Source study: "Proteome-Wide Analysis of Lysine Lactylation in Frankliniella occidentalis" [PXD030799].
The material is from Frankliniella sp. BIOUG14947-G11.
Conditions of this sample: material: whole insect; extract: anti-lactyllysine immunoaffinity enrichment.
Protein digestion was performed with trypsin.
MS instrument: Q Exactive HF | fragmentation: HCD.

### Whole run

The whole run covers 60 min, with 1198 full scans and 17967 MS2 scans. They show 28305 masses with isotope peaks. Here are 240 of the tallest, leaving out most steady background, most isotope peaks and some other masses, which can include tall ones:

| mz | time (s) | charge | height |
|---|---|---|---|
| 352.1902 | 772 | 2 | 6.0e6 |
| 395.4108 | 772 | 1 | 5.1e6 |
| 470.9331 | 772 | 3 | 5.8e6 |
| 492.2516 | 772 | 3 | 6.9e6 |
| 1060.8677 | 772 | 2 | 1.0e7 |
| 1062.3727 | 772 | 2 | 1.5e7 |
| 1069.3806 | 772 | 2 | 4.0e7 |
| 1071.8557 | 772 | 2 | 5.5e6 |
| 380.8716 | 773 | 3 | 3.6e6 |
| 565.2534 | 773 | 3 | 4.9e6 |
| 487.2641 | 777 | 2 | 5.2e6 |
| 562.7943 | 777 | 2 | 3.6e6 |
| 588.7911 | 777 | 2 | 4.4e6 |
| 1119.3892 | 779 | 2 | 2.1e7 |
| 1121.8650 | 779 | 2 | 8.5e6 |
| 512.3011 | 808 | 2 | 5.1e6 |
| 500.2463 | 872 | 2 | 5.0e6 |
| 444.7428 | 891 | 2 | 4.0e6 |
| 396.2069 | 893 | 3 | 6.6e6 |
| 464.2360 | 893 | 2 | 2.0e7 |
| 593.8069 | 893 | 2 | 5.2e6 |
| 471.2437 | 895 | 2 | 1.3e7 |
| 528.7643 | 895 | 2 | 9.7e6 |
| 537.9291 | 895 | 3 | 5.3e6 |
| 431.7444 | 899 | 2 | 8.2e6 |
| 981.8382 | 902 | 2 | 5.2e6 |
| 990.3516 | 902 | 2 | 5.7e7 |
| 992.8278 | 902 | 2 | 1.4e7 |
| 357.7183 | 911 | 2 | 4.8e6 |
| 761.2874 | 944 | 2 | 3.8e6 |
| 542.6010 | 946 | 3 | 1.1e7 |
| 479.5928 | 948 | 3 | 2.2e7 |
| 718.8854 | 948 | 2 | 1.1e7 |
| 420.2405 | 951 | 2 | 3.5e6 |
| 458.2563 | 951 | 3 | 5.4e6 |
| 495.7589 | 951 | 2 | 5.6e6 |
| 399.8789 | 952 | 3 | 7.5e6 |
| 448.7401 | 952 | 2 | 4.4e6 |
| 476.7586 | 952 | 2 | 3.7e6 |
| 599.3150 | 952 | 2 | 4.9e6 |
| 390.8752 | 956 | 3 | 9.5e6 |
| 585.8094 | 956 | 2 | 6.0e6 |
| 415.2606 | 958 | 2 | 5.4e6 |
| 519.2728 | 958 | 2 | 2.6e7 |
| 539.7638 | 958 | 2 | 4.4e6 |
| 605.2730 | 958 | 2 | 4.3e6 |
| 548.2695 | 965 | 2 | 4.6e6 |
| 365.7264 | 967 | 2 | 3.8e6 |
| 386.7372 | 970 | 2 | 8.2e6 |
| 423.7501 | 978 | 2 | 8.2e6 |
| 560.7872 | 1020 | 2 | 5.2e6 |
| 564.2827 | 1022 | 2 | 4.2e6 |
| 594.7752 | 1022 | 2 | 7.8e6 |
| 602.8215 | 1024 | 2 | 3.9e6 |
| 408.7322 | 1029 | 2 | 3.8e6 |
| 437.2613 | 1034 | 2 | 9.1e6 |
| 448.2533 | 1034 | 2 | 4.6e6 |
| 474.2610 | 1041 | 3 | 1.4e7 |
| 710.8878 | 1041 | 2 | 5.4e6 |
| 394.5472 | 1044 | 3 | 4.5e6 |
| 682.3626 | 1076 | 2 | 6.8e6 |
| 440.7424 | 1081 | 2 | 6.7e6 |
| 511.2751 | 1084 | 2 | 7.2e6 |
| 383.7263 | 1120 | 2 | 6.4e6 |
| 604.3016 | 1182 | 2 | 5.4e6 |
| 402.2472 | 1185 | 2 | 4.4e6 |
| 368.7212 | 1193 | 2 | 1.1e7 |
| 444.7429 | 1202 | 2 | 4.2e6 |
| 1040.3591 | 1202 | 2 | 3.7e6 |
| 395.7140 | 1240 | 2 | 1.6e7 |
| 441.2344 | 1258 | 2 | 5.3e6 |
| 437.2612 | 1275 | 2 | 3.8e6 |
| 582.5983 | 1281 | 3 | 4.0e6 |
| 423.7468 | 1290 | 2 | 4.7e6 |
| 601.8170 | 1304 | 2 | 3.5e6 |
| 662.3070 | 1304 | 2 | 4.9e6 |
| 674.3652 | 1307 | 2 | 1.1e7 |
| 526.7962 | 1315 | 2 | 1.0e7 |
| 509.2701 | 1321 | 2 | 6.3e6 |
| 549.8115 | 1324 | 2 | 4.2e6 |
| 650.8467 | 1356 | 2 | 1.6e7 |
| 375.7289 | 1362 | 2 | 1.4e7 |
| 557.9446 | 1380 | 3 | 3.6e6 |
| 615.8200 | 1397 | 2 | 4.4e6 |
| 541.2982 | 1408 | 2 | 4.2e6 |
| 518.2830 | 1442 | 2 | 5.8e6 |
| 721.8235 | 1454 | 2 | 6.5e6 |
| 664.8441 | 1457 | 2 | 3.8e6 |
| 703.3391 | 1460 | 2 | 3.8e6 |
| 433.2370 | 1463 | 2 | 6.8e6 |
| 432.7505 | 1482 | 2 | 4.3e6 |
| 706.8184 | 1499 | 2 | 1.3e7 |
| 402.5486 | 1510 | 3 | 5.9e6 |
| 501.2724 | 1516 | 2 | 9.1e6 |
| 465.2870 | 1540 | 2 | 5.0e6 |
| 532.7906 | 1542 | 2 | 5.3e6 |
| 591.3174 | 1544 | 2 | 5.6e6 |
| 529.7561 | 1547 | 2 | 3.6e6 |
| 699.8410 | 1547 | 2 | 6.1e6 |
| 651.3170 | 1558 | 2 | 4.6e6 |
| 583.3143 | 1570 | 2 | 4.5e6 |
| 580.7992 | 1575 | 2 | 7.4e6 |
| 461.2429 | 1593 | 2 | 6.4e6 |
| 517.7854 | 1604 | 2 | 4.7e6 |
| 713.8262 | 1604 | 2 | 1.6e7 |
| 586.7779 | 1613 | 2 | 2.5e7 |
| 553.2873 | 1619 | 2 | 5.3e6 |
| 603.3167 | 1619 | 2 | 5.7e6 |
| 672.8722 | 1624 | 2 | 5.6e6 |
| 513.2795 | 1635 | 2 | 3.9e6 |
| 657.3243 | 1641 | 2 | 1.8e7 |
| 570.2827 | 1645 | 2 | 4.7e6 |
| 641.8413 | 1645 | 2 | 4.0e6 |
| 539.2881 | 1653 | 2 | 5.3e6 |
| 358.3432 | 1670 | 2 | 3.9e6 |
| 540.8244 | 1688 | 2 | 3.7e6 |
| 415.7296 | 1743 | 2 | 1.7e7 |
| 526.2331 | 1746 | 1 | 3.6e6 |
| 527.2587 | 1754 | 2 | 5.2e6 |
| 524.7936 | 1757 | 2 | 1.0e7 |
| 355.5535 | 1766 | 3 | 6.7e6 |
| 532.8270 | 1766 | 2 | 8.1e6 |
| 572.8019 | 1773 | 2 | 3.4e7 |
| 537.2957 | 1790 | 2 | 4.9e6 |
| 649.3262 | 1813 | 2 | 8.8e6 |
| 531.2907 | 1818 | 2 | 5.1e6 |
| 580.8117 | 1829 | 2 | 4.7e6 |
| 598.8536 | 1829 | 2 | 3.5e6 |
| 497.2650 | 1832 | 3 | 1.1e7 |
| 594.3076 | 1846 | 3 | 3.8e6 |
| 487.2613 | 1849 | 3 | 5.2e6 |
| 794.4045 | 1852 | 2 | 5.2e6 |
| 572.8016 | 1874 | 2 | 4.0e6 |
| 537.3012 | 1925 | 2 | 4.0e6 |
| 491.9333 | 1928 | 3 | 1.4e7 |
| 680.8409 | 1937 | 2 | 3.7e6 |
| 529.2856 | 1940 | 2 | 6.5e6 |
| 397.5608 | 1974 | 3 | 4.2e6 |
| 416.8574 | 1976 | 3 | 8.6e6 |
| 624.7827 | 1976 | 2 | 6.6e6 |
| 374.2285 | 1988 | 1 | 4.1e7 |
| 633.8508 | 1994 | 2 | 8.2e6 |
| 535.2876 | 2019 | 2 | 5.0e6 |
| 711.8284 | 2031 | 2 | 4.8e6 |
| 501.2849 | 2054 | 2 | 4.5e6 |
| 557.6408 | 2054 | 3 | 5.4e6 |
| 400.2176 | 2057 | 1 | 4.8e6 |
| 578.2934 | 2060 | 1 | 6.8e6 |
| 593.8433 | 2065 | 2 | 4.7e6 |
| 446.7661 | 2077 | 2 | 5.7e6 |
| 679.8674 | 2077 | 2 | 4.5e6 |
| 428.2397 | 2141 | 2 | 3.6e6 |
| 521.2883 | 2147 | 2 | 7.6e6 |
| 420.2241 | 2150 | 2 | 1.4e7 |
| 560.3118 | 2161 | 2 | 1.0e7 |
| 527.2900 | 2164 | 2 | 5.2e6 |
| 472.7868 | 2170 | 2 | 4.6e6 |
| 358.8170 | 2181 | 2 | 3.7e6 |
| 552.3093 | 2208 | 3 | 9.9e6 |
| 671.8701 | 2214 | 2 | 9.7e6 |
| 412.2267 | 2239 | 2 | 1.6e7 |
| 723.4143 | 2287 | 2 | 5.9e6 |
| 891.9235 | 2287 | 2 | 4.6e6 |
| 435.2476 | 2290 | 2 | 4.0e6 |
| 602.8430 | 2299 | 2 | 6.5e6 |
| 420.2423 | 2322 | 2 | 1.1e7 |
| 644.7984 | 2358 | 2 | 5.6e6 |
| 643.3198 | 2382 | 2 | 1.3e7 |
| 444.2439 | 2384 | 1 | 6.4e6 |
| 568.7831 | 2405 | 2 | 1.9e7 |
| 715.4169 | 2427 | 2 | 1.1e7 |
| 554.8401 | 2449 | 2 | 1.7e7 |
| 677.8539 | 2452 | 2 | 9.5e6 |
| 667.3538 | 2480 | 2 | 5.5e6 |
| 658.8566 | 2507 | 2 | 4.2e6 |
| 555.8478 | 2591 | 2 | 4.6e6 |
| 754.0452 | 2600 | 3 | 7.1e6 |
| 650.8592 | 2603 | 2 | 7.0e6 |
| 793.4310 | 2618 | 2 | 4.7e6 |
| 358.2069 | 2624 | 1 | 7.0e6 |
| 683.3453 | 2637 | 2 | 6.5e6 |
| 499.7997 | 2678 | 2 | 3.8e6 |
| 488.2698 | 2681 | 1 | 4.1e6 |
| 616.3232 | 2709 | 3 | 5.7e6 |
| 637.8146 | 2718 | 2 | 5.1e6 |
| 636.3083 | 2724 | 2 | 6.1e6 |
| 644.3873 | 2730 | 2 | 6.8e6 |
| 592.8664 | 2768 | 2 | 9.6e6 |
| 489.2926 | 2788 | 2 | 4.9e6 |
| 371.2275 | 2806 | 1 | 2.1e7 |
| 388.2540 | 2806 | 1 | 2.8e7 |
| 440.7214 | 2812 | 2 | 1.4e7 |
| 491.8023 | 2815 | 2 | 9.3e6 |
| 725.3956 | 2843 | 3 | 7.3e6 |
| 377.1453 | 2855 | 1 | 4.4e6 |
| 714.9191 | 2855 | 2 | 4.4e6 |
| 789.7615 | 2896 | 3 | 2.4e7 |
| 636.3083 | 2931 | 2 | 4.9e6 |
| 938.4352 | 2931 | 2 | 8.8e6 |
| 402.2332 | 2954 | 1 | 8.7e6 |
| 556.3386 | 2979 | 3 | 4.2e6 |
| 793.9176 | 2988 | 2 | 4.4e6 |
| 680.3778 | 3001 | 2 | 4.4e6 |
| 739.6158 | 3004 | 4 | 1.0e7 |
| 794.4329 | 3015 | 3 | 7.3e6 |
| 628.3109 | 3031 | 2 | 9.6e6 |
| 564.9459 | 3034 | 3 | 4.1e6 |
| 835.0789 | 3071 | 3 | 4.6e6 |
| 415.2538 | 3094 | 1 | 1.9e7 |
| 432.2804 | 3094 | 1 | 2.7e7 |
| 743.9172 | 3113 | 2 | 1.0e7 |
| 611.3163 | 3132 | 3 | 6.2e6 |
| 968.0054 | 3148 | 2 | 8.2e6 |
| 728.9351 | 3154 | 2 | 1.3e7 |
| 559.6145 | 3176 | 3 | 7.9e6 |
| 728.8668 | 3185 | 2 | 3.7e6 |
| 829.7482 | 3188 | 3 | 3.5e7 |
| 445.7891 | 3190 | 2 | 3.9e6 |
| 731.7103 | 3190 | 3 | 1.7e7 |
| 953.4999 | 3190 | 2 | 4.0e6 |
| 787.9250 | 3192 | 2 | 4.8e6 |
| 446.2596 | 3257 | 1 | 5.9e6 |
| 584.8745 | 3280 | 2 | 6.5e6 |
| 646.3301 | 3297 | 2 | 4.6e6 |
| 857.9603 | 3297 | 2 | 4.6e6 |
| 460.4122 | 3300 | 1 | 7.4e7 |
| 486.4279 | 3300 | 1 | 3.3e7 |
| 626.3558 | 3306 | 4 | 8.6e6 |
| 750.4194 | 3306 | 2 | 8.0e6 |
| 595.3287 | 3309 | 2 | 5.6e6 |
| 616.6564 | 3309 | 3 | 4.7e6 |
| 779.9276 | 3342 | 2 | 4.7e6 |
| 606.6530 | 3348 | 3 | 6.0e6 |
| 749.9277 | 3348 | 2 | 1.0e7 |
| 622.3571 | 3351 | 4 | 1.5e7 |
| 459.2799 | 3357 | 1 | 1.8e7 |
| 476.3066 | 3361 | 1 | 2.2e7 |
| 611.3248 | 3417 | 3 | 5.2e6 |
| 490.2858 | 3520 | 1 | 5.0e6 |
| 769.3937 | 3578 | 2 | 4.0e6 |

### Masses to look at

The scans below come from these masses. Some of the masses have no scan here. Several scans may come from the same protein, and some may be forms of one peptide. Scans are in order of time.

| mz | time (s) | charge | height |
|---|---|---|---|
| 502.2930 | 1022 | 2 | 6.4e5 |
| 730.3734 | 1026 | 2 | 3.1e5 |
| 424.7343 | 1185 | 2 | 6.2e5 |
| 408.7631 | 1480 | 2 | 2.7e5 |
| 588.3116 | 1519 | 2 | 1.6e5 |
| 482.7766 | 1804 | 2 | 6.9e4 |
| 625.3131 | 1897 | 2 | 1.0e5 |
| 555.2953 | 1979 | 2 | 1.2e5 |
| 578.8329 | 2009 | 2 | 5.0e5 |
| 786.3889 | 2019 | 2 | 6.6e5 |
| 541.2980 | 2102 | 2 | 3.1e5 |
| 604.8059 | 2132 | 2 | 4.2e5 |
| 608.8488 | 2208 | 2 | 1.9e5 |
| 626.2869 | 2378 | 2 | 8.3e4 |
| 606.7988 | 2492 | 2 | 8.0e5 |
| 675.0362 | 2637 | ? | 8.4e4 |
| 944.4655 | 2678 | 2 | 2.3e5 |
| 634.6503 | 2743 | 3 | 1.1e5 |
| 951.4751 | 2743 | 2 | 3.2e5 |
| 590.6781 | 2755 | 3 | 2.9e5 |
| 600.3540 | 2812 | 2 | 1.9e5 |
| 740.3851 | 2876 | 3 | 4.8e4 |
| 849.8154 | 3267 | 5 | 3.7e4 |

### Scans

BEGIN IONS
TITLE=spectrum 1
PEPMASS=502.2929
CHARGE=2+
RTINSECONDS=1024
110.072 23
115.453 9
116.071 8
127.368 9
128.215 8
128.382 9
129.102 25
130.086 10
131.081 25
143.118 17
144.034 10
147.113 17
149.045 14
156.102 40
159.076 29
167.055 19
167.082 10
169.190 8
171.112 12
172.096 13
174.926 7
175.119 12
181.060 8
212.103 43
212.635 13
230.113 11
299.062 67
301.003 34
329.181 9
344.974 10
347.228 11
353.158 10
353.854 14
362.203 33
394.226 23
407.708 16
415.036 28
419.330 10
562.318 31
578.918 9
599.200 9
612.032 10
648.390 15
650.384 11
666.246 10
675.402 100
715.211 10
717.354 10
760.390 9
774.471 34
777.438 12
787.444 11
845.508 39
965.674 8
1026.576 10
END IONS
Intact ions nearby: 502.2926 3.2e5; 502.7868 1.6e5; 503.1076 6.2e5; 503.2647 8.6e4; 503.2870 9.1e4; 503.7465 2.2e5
Call: ASAVLK[Lactyl]SQK
Probability correct: 0.90
Competing matches: none found
What each peak is:
129.102,y1-H2O
130.086,y1-NH3
131.081,a2
147.113,y1
159.076,b2
212.103,b3-H2O
230.113,b3
329.181,b4
362.203,y3
562.318,y4
675.402,y5
774.471,y6
845.508,y7

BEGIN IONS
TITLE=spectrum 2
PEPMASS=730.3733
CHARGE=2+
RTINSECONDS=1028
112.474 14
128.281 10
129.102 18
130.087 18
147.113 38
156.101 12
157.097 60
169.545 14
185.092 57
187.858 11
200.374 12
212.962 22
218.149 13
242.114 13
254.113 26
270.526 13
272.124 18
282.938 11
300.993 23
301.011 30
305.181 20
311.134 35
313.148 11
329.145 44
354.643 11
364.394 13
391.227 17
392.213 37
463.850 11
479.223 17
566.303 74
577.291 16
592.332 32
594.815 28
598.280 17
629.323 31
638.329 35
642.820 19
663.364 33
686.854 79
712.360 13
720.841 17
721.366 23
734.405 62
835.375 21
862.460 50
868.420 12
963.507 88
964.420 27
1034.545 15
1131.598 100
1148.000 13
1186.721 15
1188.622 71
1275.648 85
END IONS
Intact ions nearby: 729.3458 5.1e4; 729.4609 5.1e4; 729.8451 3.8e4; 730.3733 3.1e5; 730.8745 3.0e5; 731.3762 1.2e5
Call: SPSGPATQAAK[Lactyl]SSAK
Probability correct: 0.90
Competing matches: none found
What each peak is:
129.102,y1-H2O
130.087,y1-NH3
147.113,y1
157.097,a2
185.092,b2
218.149,y2
242.114,int. PSG
254.113,b3-H2O
272.124,b3
305.181,y3
311.134,b4-H2O
313.148,int. SGPA
329.145,b4
392.213,y4
479.223,b6-H2O
566.303,y11++
592.332,y5
594.815,y12++
598.280,b7
629.323,y13-H2O++
638.329,y13++
663.364,y6
686.854,y14++
721.366,p-H2O++
734.405,y7
862.460,y8
868.420,b10
963.507,y9
1034.545,y10
1131.598,y11
1188.622,y12
1275.648,y13

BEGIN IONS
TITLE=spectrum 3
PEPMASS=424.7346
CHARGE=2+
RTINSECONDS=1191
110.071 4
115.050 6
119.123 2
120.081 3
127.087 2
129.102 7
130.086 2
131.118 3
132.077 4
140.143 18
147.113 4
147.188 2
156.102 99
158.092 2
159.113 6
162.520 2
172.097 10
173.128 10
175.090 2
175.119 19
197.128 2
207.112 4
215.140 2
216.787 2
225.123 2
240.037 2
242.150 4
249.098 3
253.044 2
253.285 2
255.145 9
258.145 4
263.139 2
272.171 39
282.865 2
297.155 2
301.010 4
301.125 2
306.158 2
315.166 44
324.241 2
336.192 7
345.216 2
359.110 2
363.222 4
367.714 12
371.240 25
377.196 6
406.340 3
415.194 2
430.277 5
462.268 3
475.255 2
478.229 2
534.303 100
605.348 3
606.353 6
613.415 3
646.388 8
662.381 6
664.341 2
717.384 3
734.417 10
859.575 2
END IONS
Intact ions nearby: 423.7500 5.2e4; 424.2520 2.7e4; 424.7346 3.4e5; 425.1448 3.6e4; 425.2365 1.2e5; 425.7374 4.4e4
Call: GGK[Lactyl]YVPR
Probability correct: 0.90
Competing matches: none found
What each peak is:
115.050,b2
158.092,y1-NH3
175.119,y1
197.128,int. VP
255.145,y2-NH3
258.145,int. GK[Lactyl]
263.139,int. YV
272.171,y2
297.155,b3-H2O
315.166,b3
367.714,y5++
371.240,y3
478.229,b4
534.303,y4
734.417,y5

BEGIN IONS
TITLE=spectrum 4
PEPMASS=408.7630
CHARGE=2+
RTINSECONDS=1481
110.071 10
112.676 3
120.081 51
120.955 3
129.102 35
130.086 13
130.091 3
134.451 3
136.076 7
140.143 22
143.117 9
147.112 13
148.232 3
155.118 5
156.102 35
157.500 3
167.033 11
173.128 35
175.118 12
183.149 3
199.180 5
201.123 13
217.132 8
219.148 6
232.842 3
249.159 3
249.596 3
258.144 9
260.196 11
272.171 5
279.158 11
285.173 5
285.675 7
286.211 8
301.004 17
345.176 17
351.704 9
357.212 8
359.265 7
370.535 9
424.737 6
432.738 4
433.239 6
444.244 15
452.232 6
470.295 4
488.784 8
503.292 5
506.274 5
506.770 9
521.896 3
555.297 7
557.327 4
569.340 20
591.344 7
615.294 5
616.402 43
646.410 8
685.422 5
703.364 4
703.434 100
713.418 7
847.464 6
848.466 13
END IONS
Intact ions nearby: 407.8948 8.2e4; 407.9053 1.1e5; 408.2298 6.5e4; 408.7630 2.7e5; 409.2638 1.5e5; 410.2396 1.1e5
Call: LSGK[Lactyl]VLK
Probability correct: 0.80
Competing matches: none found
What each peak is:
129.102,y1-H2O
130.086,y1-NH3
147.112,y1
173.128,a2
201.123,b2
258.144,b3
260.196,y2
345.176,int. SGK[Lactyl]
357.212,int. GK[Lactyl]V
359.265,y3
444.244,int. SGK[Lactyl]V
470.295,int. GK[Lactyl]VL
557.327,b5
616.402,y5
685.422,y6-H2O
703.434,y6

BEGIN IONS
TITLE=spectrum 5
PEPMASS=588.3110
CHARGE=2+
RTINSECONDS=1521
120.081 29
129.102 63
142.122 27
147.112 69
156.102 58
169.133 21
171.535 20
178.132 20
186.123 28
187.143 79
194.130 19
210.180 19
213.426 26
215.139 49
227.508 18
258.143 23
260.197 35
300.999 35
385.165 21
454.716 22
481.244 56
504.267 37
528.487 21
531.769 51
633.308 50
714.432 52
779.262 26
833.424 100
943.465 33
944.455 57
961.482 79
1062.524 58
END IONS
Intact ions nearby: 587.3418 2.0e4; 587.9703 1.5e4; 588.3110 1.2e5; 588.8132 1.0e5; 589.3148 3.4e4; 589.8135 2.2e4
Call: LTQK[Lactyl]EDELK
Probability correct: 0.90
Competing matches: none found
What each peak is:
129.102,y1-H2O
147.112,y1
187.143,a2
215.139,b2
260.197,y2
481.244,y7++
504.267,y4
531.769,y8++
633.308,y5
833.424,y6
943.465,y7-H2O
944.455,y7-NH3
961.482,y7
1062.524,y8

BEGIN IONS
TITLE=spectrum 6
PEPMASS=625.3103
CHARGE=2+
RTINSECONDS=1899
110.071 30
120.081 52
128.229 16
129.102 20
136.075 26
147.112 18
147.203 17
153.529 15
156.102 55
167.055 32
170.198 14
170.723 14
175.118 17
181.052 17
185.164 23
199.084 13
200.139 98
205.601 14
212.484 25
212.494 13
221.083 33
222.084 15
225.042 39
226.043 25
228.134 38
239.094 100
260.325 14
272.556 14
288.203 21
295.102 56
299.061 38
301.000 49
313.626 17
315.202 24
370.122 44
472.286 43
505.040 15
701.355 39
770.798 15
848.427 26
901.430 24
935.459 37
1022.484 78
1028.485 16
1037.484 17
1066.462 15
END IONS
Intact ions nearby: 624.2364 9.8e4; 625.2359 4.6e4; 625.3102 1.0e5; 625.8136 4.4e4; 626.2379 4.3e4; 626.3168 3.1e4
Call: NISSFGGDPK[Lactyl]R
Probability correct: 0.90
Competing matches: none found
What each peak is:
120.081,imm F
175.118,y1
200.139,a2
228.134,b2
472.286,y3
701.355,y6
848.427,y7
935.459,y8
1022.484,y9

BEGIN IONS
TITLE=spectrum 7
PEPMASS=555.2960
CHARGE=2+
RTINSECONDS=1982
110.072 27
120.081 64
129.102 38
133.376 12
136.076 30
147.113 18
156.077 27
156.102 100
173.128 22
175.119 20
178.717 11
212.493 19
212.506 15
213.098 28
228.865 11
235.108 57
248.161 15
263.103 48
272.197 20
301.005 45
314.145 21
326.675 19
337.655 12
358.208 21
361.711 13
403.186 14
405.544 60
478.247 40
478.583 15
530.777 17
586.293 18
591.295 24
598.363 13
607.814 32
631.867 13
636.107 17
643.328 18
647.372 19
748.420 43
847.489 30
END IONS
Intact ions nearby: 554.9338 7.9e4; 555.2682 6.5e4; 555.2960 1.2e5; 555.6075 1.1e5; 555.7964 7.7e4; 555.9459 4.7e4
Call: DFVTK[Lactyl]AQTK
Probability correct: 0.90
Competing matches: none found
What each peak is:
120.081,imm F
129.102,y1-H2O
147.113,y1
235.108,a2
248.161,y2
263.103,b2
358.208,y3-H2O
647.372,y5
748.420,y6
847.489,y7

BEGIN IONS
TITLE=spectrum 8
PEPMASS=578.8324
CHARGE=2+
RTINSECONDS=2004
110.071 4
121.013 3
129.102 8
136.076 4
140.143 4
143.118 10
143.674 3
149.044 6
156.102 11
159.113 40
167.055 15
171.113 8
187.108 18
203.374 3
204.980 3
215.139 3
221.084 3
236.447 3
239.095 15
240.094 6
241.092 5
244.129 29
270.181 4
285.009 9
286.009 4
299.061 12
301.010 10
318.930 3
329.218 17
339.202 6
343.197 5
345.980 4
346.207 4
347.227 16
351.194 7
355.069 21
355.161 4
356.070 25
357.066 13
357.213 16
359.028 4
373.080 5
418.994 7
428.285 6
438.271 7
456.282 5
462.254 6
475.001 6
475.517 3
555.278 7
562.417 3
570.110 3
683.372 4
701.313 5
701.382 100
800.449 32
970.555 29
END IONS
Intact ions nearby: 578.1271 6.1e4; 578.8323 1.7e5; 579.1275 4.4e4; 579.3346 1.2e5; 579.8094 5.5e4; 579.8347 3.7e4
Call: SVGIVPAADK[Lactyl]K
Probability correct: 0.90
Competing matches: none found
What each peak is:
129.102,y1-H2O
143.118,int. GI-CO
159.113,a2
171.113,int. GI
187.108,b2
244.129,b3
270.181,int. VGI
329.218,y2-H2O
339.202,b4-H2O
347.227,y2
351.194,y6++
355.161,int. PAAD
357.213,b4
428.285,a5
438.271,b5-H2O
456.282,b5
462.254,y3
555.278,int. PAADK[Lactyl]
683.372,y6-H2O
701.382,y6
800.449,y7
970.555,y9

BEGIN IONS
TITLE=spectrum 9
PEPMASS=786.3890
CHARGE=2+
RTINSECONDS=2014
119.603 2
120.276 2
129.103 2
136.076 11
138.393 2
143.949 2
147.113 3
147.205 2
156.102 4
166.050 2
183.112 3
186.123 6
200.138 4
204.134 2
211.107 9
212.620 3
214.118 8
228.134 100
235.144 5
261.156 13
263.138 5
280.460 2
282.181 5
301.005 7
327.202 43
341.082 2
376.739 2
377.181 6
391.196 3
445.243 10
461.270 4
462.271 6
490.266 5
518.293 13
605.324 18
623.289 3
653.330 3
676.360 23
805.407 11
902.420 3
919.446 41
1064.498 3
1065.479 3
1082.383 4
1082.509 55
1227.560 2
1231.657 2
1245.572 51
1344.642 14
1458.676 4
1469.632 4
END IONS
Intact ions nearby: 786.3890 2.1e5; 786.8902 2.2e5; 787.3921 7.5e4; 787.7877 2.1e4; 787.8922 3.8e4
Call: INVYYNEASGK[Lactyl]GGK
Probability correct: 0.90
Competing matches: none found
What each peak is:
129.103,y1-H2O
136.076,imm Y
147.113,y1
186.123,y2-H2O
200.138,a2
204.134,y2
211.107,b2-NH3
214.118,int. NV
228.134,b2
235.144,int. VY-CO
261.156,y3
263.138,int. VY
327.202,b3
377.181,int. NVY
461.270,y4
462.271,a4
490.266,b4
518.293,y5
605.324,y6
623.289,y11++
653.330,b5
676.360,y7
805.407,y8
902.420,y9-NH3
919.446,y9
1064.498,y10-H2O
1065.479,y10-NH3
1082.509,y10
1227.560,y11-H2O
1245.572,y11
1344.642,y12
1458.676,y13

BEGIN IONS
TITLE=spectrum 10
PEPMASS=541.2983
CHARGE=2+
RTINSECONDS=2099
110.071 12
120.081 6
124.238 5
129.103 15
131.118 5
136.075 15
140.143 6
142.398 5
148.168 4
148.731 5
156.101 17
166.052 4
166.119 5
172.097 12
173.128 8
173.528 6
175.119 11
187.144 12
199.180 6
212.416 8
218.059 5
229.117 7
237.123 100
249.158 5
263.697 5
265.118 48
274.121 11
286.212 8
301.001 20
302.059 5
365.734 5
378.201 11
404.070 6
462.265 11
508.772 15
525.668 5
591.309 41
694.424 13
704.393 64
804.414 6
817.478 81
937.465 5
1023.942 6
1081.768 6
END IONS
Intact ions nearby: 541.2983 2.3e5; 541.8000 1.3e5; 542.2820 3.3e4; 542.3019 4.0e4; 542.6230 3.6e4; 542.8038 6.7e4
Call: TYLLEK[Lactyl]SR
Probability correct: 0.90
Competing matches: none found
What each peak is:
136.075,imm Y
175.119,y1
237.123,a2
265.118,b2
378.201,b3
462.265,y3
591.309,y4
704.393,y5
817.478,y6

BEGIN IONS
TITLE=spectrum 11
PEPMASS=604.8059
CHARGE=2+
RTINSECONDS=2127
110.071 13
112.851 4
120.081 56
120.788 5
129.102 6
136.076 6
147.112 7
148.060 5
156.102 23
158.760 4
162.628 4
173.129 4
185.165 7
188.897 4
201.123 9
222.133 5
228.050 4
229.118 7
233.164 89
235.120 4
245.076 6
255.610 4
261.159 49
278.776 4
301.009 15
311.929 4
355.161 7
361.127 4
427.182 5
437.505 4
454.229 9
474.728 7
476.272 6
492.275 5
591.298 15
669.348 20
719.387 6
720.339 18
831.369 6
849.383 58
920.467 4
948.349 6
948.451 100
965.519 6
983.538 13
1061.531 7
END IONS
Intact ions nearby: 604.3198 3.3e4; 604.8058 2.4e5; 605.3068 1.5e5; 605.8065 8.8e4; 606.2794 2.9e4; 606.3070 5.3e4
Call: FLVEEDK[Lactyl]EK
Probability correct: 0.90
Competing matches: none found
What each peak is:
120.081,imm F
129.102,y1-H2O
147.112,y1
201.123,int. VE-CO
229.118,int. VE
233.164,a2
245.076,int. ED
261.159,b2
474.728,y7++
476.272,y3
591.298,y4
720.339,y5
831.369,y6-H2O
849.383,y6
948.451,y7
1061.531,y8

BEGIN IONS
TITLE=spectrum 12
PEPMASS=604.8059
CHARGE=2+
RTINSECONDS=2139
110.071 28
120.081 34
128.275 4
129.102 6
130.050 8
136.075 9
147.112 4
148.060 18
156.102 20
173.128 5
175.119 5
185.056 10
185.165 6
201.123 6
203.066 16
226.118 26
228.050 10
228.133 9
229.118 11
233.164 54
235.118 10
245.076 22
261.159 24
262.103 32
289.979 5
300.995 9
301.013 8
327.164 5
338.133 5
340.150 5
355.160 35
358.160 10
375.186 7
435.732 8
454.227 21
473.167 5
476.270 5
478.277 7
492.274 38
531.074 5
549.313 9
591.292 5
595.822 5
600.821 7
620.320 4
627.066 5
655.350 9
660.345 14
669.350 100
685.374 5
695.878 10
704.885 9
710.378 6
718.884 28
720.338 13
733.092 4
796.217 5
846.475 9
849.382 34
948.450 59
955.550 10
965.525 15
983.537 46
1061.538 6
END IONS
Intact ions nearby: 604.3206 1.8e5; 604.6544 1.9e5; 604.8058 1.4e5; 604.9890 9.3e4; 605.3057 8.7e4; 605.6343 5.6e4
The same precursor as scan 11 and at about the same time. The peaks in common include that scan's b2, y1, y3, y4, y5, y6, y7 and y8.
Call: FLVEEDK[Lactyl]EK
Probability correct: 0.90
Competing matches: none found
What each peak is:
120.081,imm F
129.102,y1-H2O
147.112,y1
233.164,a2
261.159,b2
340.150,int. VEE-H2O
358.160,int. VEE
476.270,y3
591.292,y4
720.338,y5
849.382,y6
948.450,y7
1061.538,y8

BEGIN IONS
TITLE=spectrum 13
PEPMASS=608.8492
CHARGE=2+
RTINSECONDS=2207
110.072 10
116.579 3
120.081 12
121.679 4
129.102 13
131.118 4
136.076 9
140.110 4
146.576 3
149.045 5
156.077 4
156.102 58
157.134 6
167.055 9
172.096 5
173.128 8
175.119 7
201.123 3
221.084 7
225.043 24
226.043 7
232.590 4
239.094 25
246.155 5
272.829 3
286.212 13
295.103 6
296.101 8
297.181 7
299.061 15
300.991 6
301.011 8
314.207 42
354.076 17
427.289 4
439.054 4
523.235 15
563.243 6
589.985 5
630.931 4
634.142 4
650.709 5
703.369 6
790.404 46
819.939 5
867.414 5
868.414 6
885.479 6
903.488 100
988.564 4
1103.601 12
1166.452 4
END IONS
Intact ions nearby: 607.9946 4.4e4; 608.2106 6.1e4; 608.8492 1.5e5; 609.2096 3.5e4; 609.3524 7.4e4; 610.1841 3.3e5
Call: IK[Lactyl]ISNTLEAR
Probability correct: 0.90
Competing matches: none found
What each peak is:
173.128,int. IS-CO
175.119,y1
201.123,int. IS
246.155,y2
286.212,a2
297.181,b2-NH3
314.207,b2
427.289,b3
703.369,y6
790.404,y7
885.479,y8-H2O
903.488,y8
1103.601,y9

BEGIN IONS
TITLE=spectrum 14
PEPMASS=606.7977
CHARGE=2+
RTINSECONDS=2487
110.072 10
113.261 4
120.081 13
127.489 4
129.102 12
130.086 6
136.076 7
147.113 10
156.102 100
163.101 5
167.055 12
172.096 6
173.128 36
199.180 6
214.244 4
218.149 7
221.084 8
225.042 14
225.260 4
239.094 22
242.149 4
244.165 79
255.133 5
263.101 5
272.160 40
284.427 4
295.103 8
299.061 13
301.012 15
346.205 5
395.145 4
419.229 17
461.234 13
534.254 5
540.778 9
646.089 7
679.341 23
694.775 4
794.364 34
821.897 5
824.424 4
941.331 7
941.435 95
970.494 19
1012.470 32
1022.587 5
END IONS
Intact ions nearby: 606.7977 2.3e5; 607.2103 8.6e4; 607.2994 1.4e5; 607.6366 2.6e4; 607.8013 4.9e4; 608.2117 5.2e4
Call: K[Lactyl]AFDAFDQAK
Probability correct: 0.90
Competing matches: none found
What each peak is:
120.081,imm F
129.102,y1-H2O
130.086,y1-NH3
147.113,y1
173.128,a1
218.149,y2
244.165,a2
255.133,b2-NH3
263.101,int. FD
272.160,b2
346.205,y3
419.229,b3
461.234,y4
534.254,b4
679.341,y6
794.364,y7
941.435,y8
1012.470,y9

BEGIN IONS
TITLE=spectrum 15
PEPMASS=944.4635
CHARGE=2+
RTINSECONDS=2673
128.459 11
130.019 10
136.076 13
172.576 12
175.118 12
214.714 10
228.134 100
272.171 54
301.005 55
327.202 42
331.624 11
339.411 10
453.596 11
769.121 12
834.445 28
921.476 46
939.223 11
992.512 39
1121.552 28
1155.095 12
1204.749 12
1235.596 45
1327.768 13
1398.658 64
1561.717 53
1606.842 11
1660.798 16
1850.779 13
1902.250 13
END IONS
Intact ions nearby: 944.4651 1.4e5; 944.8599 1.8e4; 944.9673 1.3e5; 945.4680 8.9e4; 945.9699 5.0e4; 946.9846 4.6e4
Call: INVYYNEASGGK[Carboxymethyl]YVPR
Probability correct: 0.70
Competing matches: none found
What each peak is:
136.076,imm Y
175.118,y1
228.134,b2
272.171,y2
327.202,b3
834.445,y7
921.476,y8
992.512,y9
1121.552,y10
1235.596,y11
1398.658,y12
1561.717,y13
1660.798,y14

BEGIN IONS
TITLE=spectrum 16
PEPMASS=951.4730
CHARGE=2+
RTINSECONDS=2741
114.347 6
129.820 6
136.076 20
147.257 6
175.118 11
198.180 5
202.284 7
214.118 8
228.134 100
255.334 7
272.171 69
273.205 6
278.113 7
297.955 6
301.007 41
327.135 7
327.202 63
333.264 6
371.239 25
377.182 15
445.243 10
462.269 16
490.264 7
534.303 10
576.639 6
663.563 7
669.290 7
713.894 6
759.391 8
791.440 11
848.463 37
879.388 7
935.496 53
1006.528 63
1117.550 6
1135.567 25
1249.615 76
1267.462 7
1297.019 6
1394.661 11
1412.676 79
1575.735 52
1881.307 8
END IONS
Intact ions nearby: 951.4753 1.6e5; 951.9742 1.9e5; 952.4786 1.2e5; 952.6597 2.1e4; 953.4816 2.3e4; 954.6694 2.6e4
Relative to scan 3, the neutral mass is about 1053.48 Da heavier. The peaks in common include scan 3's y1, y2, y3 and y4.
Call: INVYYNEASGGK[Lactyl]YVPR
Probability correct: 0.90
Competing matches: none found
What each peak is:
136.076,imm Y
175.118,y1
214.118,int. NV
228.134,b2
272.171,y2
278.113,int. YN
327.135,int. YY
327.202,b3
371.239,y3
377.182,int. NVY
462.269,a4
490.264,b4
534.303,y4
791.440,y6
848.463,y7
879.388,b7-NH3
935.496,y8
1006.528,y9
1135.567,y10
1249.615,y11
1394.661,y12-H2O
1412.676,y12
1575.735,y13

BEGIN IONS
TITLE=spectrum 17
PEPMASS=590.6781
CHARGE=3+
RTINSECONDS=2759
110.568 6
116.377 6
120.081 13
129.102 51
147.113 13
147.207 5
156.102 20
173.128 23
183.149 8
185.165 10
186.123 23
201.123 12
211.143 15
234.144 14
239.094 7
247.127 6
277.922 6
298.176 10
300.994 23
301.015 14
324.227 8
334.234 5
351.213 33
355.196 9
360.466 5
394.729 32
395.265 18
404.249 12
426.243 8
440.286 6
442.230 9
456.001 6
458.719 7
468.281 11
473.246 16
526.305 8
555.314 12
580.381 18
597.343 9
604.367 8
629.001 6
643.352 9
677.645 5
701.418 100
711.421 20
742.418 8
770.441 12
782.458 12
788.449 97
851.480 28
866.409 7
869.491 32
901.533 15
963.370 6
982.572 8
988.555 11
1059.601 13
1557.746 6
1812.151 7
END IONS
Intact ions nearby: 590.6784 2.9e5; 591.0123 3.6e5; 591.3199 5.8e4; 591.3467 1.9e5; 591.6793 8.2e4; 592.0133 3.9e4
Call: GKPIIAMASISPK[Lactyl]GISK
Probability correct: 0.90
Competing matches: none found
What each peak is:
129.102,y1-H2O
147.113,y1
173.128,int. SI-CO
183.149,int. PI-CO
186.123,b2
201.123,int. SI
211.143,int. PI
234.144,y2
298.176,int. PK[Lactyl]
324.227,int. PII
351.213,y6++
355.196,int. PK[Lactyl]G
394.729,y7++
395.265,int. PIIA
404.249,y4
426.243,b9-H2O++
442.230,int. SPK[Lactyl]G
468.281,int. PK[Lactyl]GI
526.305,b11-H2O++
555.314,int. PK[Lactyl]GIS
580.381,b6
597.343,int. PIIAMA
604.367,y5
701.418,y6
711.421,b7
770.441,y7-H2O
782.458,b8
788.449,y7
851.480,b9-H2O
869.491,b9
901.533,y8
982.572,b10
1059.601,y10

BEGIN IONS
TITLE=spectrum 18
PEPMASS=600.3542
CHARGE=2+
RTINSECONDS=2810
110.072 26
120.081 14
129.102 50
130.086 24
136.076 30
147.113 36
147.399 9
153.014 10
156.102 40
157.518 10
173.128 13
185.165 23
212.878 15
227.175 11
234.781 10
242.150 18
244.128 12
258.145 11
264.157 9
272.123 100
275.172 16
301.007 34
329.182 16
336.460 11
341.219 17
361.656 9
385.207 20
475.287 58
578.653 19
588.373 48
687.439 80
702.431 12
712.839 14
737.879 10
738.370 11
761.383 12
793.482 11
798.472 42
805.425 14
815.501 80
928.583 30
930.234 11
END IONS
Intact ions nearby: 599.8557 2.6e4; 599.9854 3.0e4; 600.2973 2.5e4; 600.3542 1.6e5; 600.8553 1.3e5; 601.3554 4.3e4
Call: GDVLQVIK[Lactyl]QK
Probability correct: 0.90
Competing matches: none found
What each peak is:
129.102,y1-H2O
130.086,y1-NH3
147.113,y1
242.150,int. LQ
244.128,a3
258.145,y2-NH3
272.123,b3
275.172,y2
329.182,int. K[Lactyl]Q
341.219,int. VLQ
385.207,b4
475.287,y3
588.373,y4
687.439,y5
798.472,y6-NH3
815.501,y6
928.583,y7

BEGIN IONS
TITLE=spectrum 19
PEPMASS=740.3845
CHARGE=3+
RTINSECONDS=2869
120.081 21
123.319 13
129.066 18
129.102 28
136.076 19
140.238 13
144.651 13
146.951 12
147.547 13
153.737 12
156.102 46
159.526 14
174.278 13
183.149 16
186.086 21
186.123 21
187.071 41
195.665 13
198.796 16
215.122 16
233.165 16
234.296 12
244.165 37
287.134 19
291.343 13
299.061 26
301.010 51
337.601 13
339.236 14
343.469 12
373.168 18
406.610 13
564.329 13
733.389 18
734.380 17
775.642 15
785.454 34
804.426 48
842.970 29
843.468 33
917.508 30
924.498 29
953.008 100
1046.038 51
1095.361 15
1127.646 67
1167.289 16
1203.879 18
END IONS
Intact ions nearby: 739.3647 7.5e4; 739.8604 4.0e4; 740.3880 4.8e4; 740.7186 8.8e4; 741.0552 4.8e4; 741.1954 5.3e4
Call: GAGEGYDGK[Lactyl]GKPIIAMASISPK
Probability correct: 0.55
Competing matches: GAGEGYDGKGK[Lactyl]PIIAMASISPK [0.35]
These differ only in where the modification sits.
What each peak is for the first candidate:
129.066,b2
129.102,y1-H2O
136.076,imm Y
186.086,b3
186.123,int. GK
187.071,int. GE
244.165,y2
339.236,int. KPI
373.168,int. DGK[Lactyl]
564.329,y11++
733.389,y7
734.380,p-H2O+++
785.454,y15++
804.426,y8
842.970,y16++
843.468,y16++ isotope
917.508,y9
924.498,y17++
953.008,y18++
1046.038,y20++
1127.646,y11

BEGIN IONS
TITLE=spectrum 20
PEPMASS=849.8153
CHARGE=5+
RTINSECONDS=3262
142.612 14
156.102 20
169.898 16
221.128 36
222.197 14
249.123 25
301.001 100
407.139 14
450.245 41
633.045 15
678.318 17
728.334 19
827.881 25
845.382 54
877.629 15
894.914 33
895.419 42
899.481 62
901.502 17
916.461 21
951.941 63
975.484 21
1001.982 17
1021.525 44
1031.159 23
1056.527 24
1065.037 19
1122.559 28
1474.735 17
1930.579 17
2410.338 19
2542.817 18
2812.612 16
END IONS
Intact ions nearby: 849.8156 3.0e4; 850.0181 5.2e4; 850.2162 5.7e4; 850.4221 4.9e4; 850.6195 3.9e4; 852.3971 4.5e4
Call: TFGDAQVHISHFDYAVNVDSPLPEHGGK[Lactyl]PASPEEVQIGK
Probability correct: 0.35
Competing matches: none found
What each peak is:
221.128,a2
249.123,b2
450.245,y8++
678.318,int. PEHGGK[Lactyl]
728.334,b13++
845.382,b15++
894.914,b16++
895.419,b16++ isotope
899.481,y8
916.461,y17++
951.941,b17++
1021.525,y19++
1031.159,b28+++
1065.037,y20++
1122.559,y21++

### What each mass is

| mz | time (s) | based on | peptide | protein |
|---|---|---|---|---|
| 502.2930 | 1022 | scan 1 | ASAVLK[Lactyl]SQK | Large ribosomal subunit protein eL28 (A0A6J1S8K5) |
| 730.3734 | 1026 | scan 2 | SPSGPATQAAK[Lactyl]SSAK | Dihydrolipoamide acetyltransferase component of pyruvate dehydrogenase complex (A0A6J1TMK1) |
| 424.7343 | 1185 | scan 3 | GGK[Lactyl]YVPR | Tubulin beta chain (A0A6J1SKX3) |
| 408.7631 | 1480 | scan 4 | LSGK[Lactyl]VLK (uncertain) | Troponin C, isoallergen Bla g 6.0101-like (A0A6J1SDH5), if the peptide is right |
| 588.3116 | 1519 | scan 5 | LTQK[Lactyl]EDELK | Myosin heavy chain, non-muscle (A0A9C6XSY8) |
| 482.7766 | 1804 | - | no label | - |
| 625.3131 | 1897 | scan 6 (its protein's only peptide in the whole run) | NISSFGGDPK[Lactyl]R | Carboxylic ester hydrolase (A0A6J1SMX3) (rests on one peptide) |
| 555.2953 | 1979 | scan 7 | DFVTK[Lactyl]AQTK | Myosin heavy chain, non-muscle (A0A9C6XSY8) |
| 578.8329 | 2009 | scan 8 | SVGIVPAADK[Lactyl]K | Large ribosomal subunit protein eL28 (A0A6J1S8K5) |
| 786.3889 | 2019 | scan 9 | INVYYNEASGK[Lactyl]GGK | a variant or close relative of Tubulin beta chain (A0A6J1SKX3) |
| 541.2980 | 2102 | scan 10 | TYLLEK[Lactyl]SR | Myosin heavy chain, non-muscle (A0A9C6XSY8) |
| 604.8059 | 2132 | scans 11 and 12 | FLVEEDK[Lactyl]EK | Troponin C, isoallergen Bla g 6.0101-like (A0A6J1SDH5) |
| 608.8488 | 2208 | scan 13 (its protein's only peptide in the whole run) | IK[Lactyl]ISNTLEAR | V-type proton ATPase subunit E (A0A6J1TL16) (rests on one peptide) |
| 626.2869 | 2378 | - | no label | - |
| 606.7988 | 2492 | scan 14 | K[Lactyl]AFDAFDQAK | Troponin C, isoallergen Bla g 6.0101-like (A0A9C6U7P3) |
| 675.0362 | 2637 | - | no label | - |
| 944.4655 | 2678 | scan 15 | INVYYNEASGGK[Carboxymethyl]YVPR (uncertain) | Tubulin beta chain (A0A6J1SKX3), if the peptide is right |
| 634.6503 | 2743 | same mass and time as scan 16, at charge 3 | INVYYNEASGGK[Lactyl]YVPR | Tubulin beta chain (A0A6J1SKX3) |
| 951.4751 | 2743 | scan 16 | INVYYNEASGGK[Lactyl]YVPR | Tubulin beta chain (A0A6J1SKX3) |
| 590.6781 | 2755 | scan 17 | GKPIIAMASISPK[Lactyl]GISK | 4-hydroxybutyrate coenzyme A transferase (A0A6J1S001) |
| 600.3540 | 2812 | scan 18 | GDVLQVIK[Lactyl]QK | Dihydrolipoamide acetyltransferase component of pyruvate dehydrogenase complex (A0A6J1TMK1) |
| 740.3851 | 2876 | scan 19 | GAGEGYDGK[Lactyl]GKPIIAMASISPK (site uncertain) | 4-hydroxybutyrate coenzyme A transferase (A0A6J1S001) |
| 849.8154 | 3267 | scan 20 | TFGDAQVHISHFDYAVNVDSPLPEHGGK[Lactyl]PASPEEVQIGK (only a guess) | 4-hydroxybutyrate coenzyme A transferase (A0A6J1S001), if the peptide is right |

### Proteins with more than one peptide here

- Scans 1 and 8: 2 peptides of Large ribosomal subunit protein eL28 (LOC113205831, A0A6J1S8K5, Frankliniella occidentalis). These scans cover residues 50-60 and 116-124 of its 138 residues.
- Scans 2 and 18: 2 peptides of Dihydrolipoamide acetyltransferase component of pyruvate dehydrogenase complex (LOC113217257, A0A6J1TMK1, Frankliniella occidentalis). These scans cover residues 316-325 and 343-357 of its 603 residues.
- Scans 3, 9 and 16: 3 peptides of Tubulin beta chain (LOC113208689, A0A6J1SKX3, Frankliniella occidentalis) or of its close relatives. Scan 15 may belong here too.
- Scans 5, 7 and 10: 3 peptides of Myosin heavy chain, non-muscle (LOC113218129, A0A9C6XSY8, Frankliniella occidentalis). These scans cover residues 275-282, 418-426 and 858-866 of its 1977 residues.
- Scans 17 and 19: 2 peptides of 4-hydroxybutyrate coenzyme A transferase (LOC113202499, A0A6J1S001, Frankliniella occidentalis). These scans cover residues 391-416 of its 484 residues. Scan 20 may belong here too.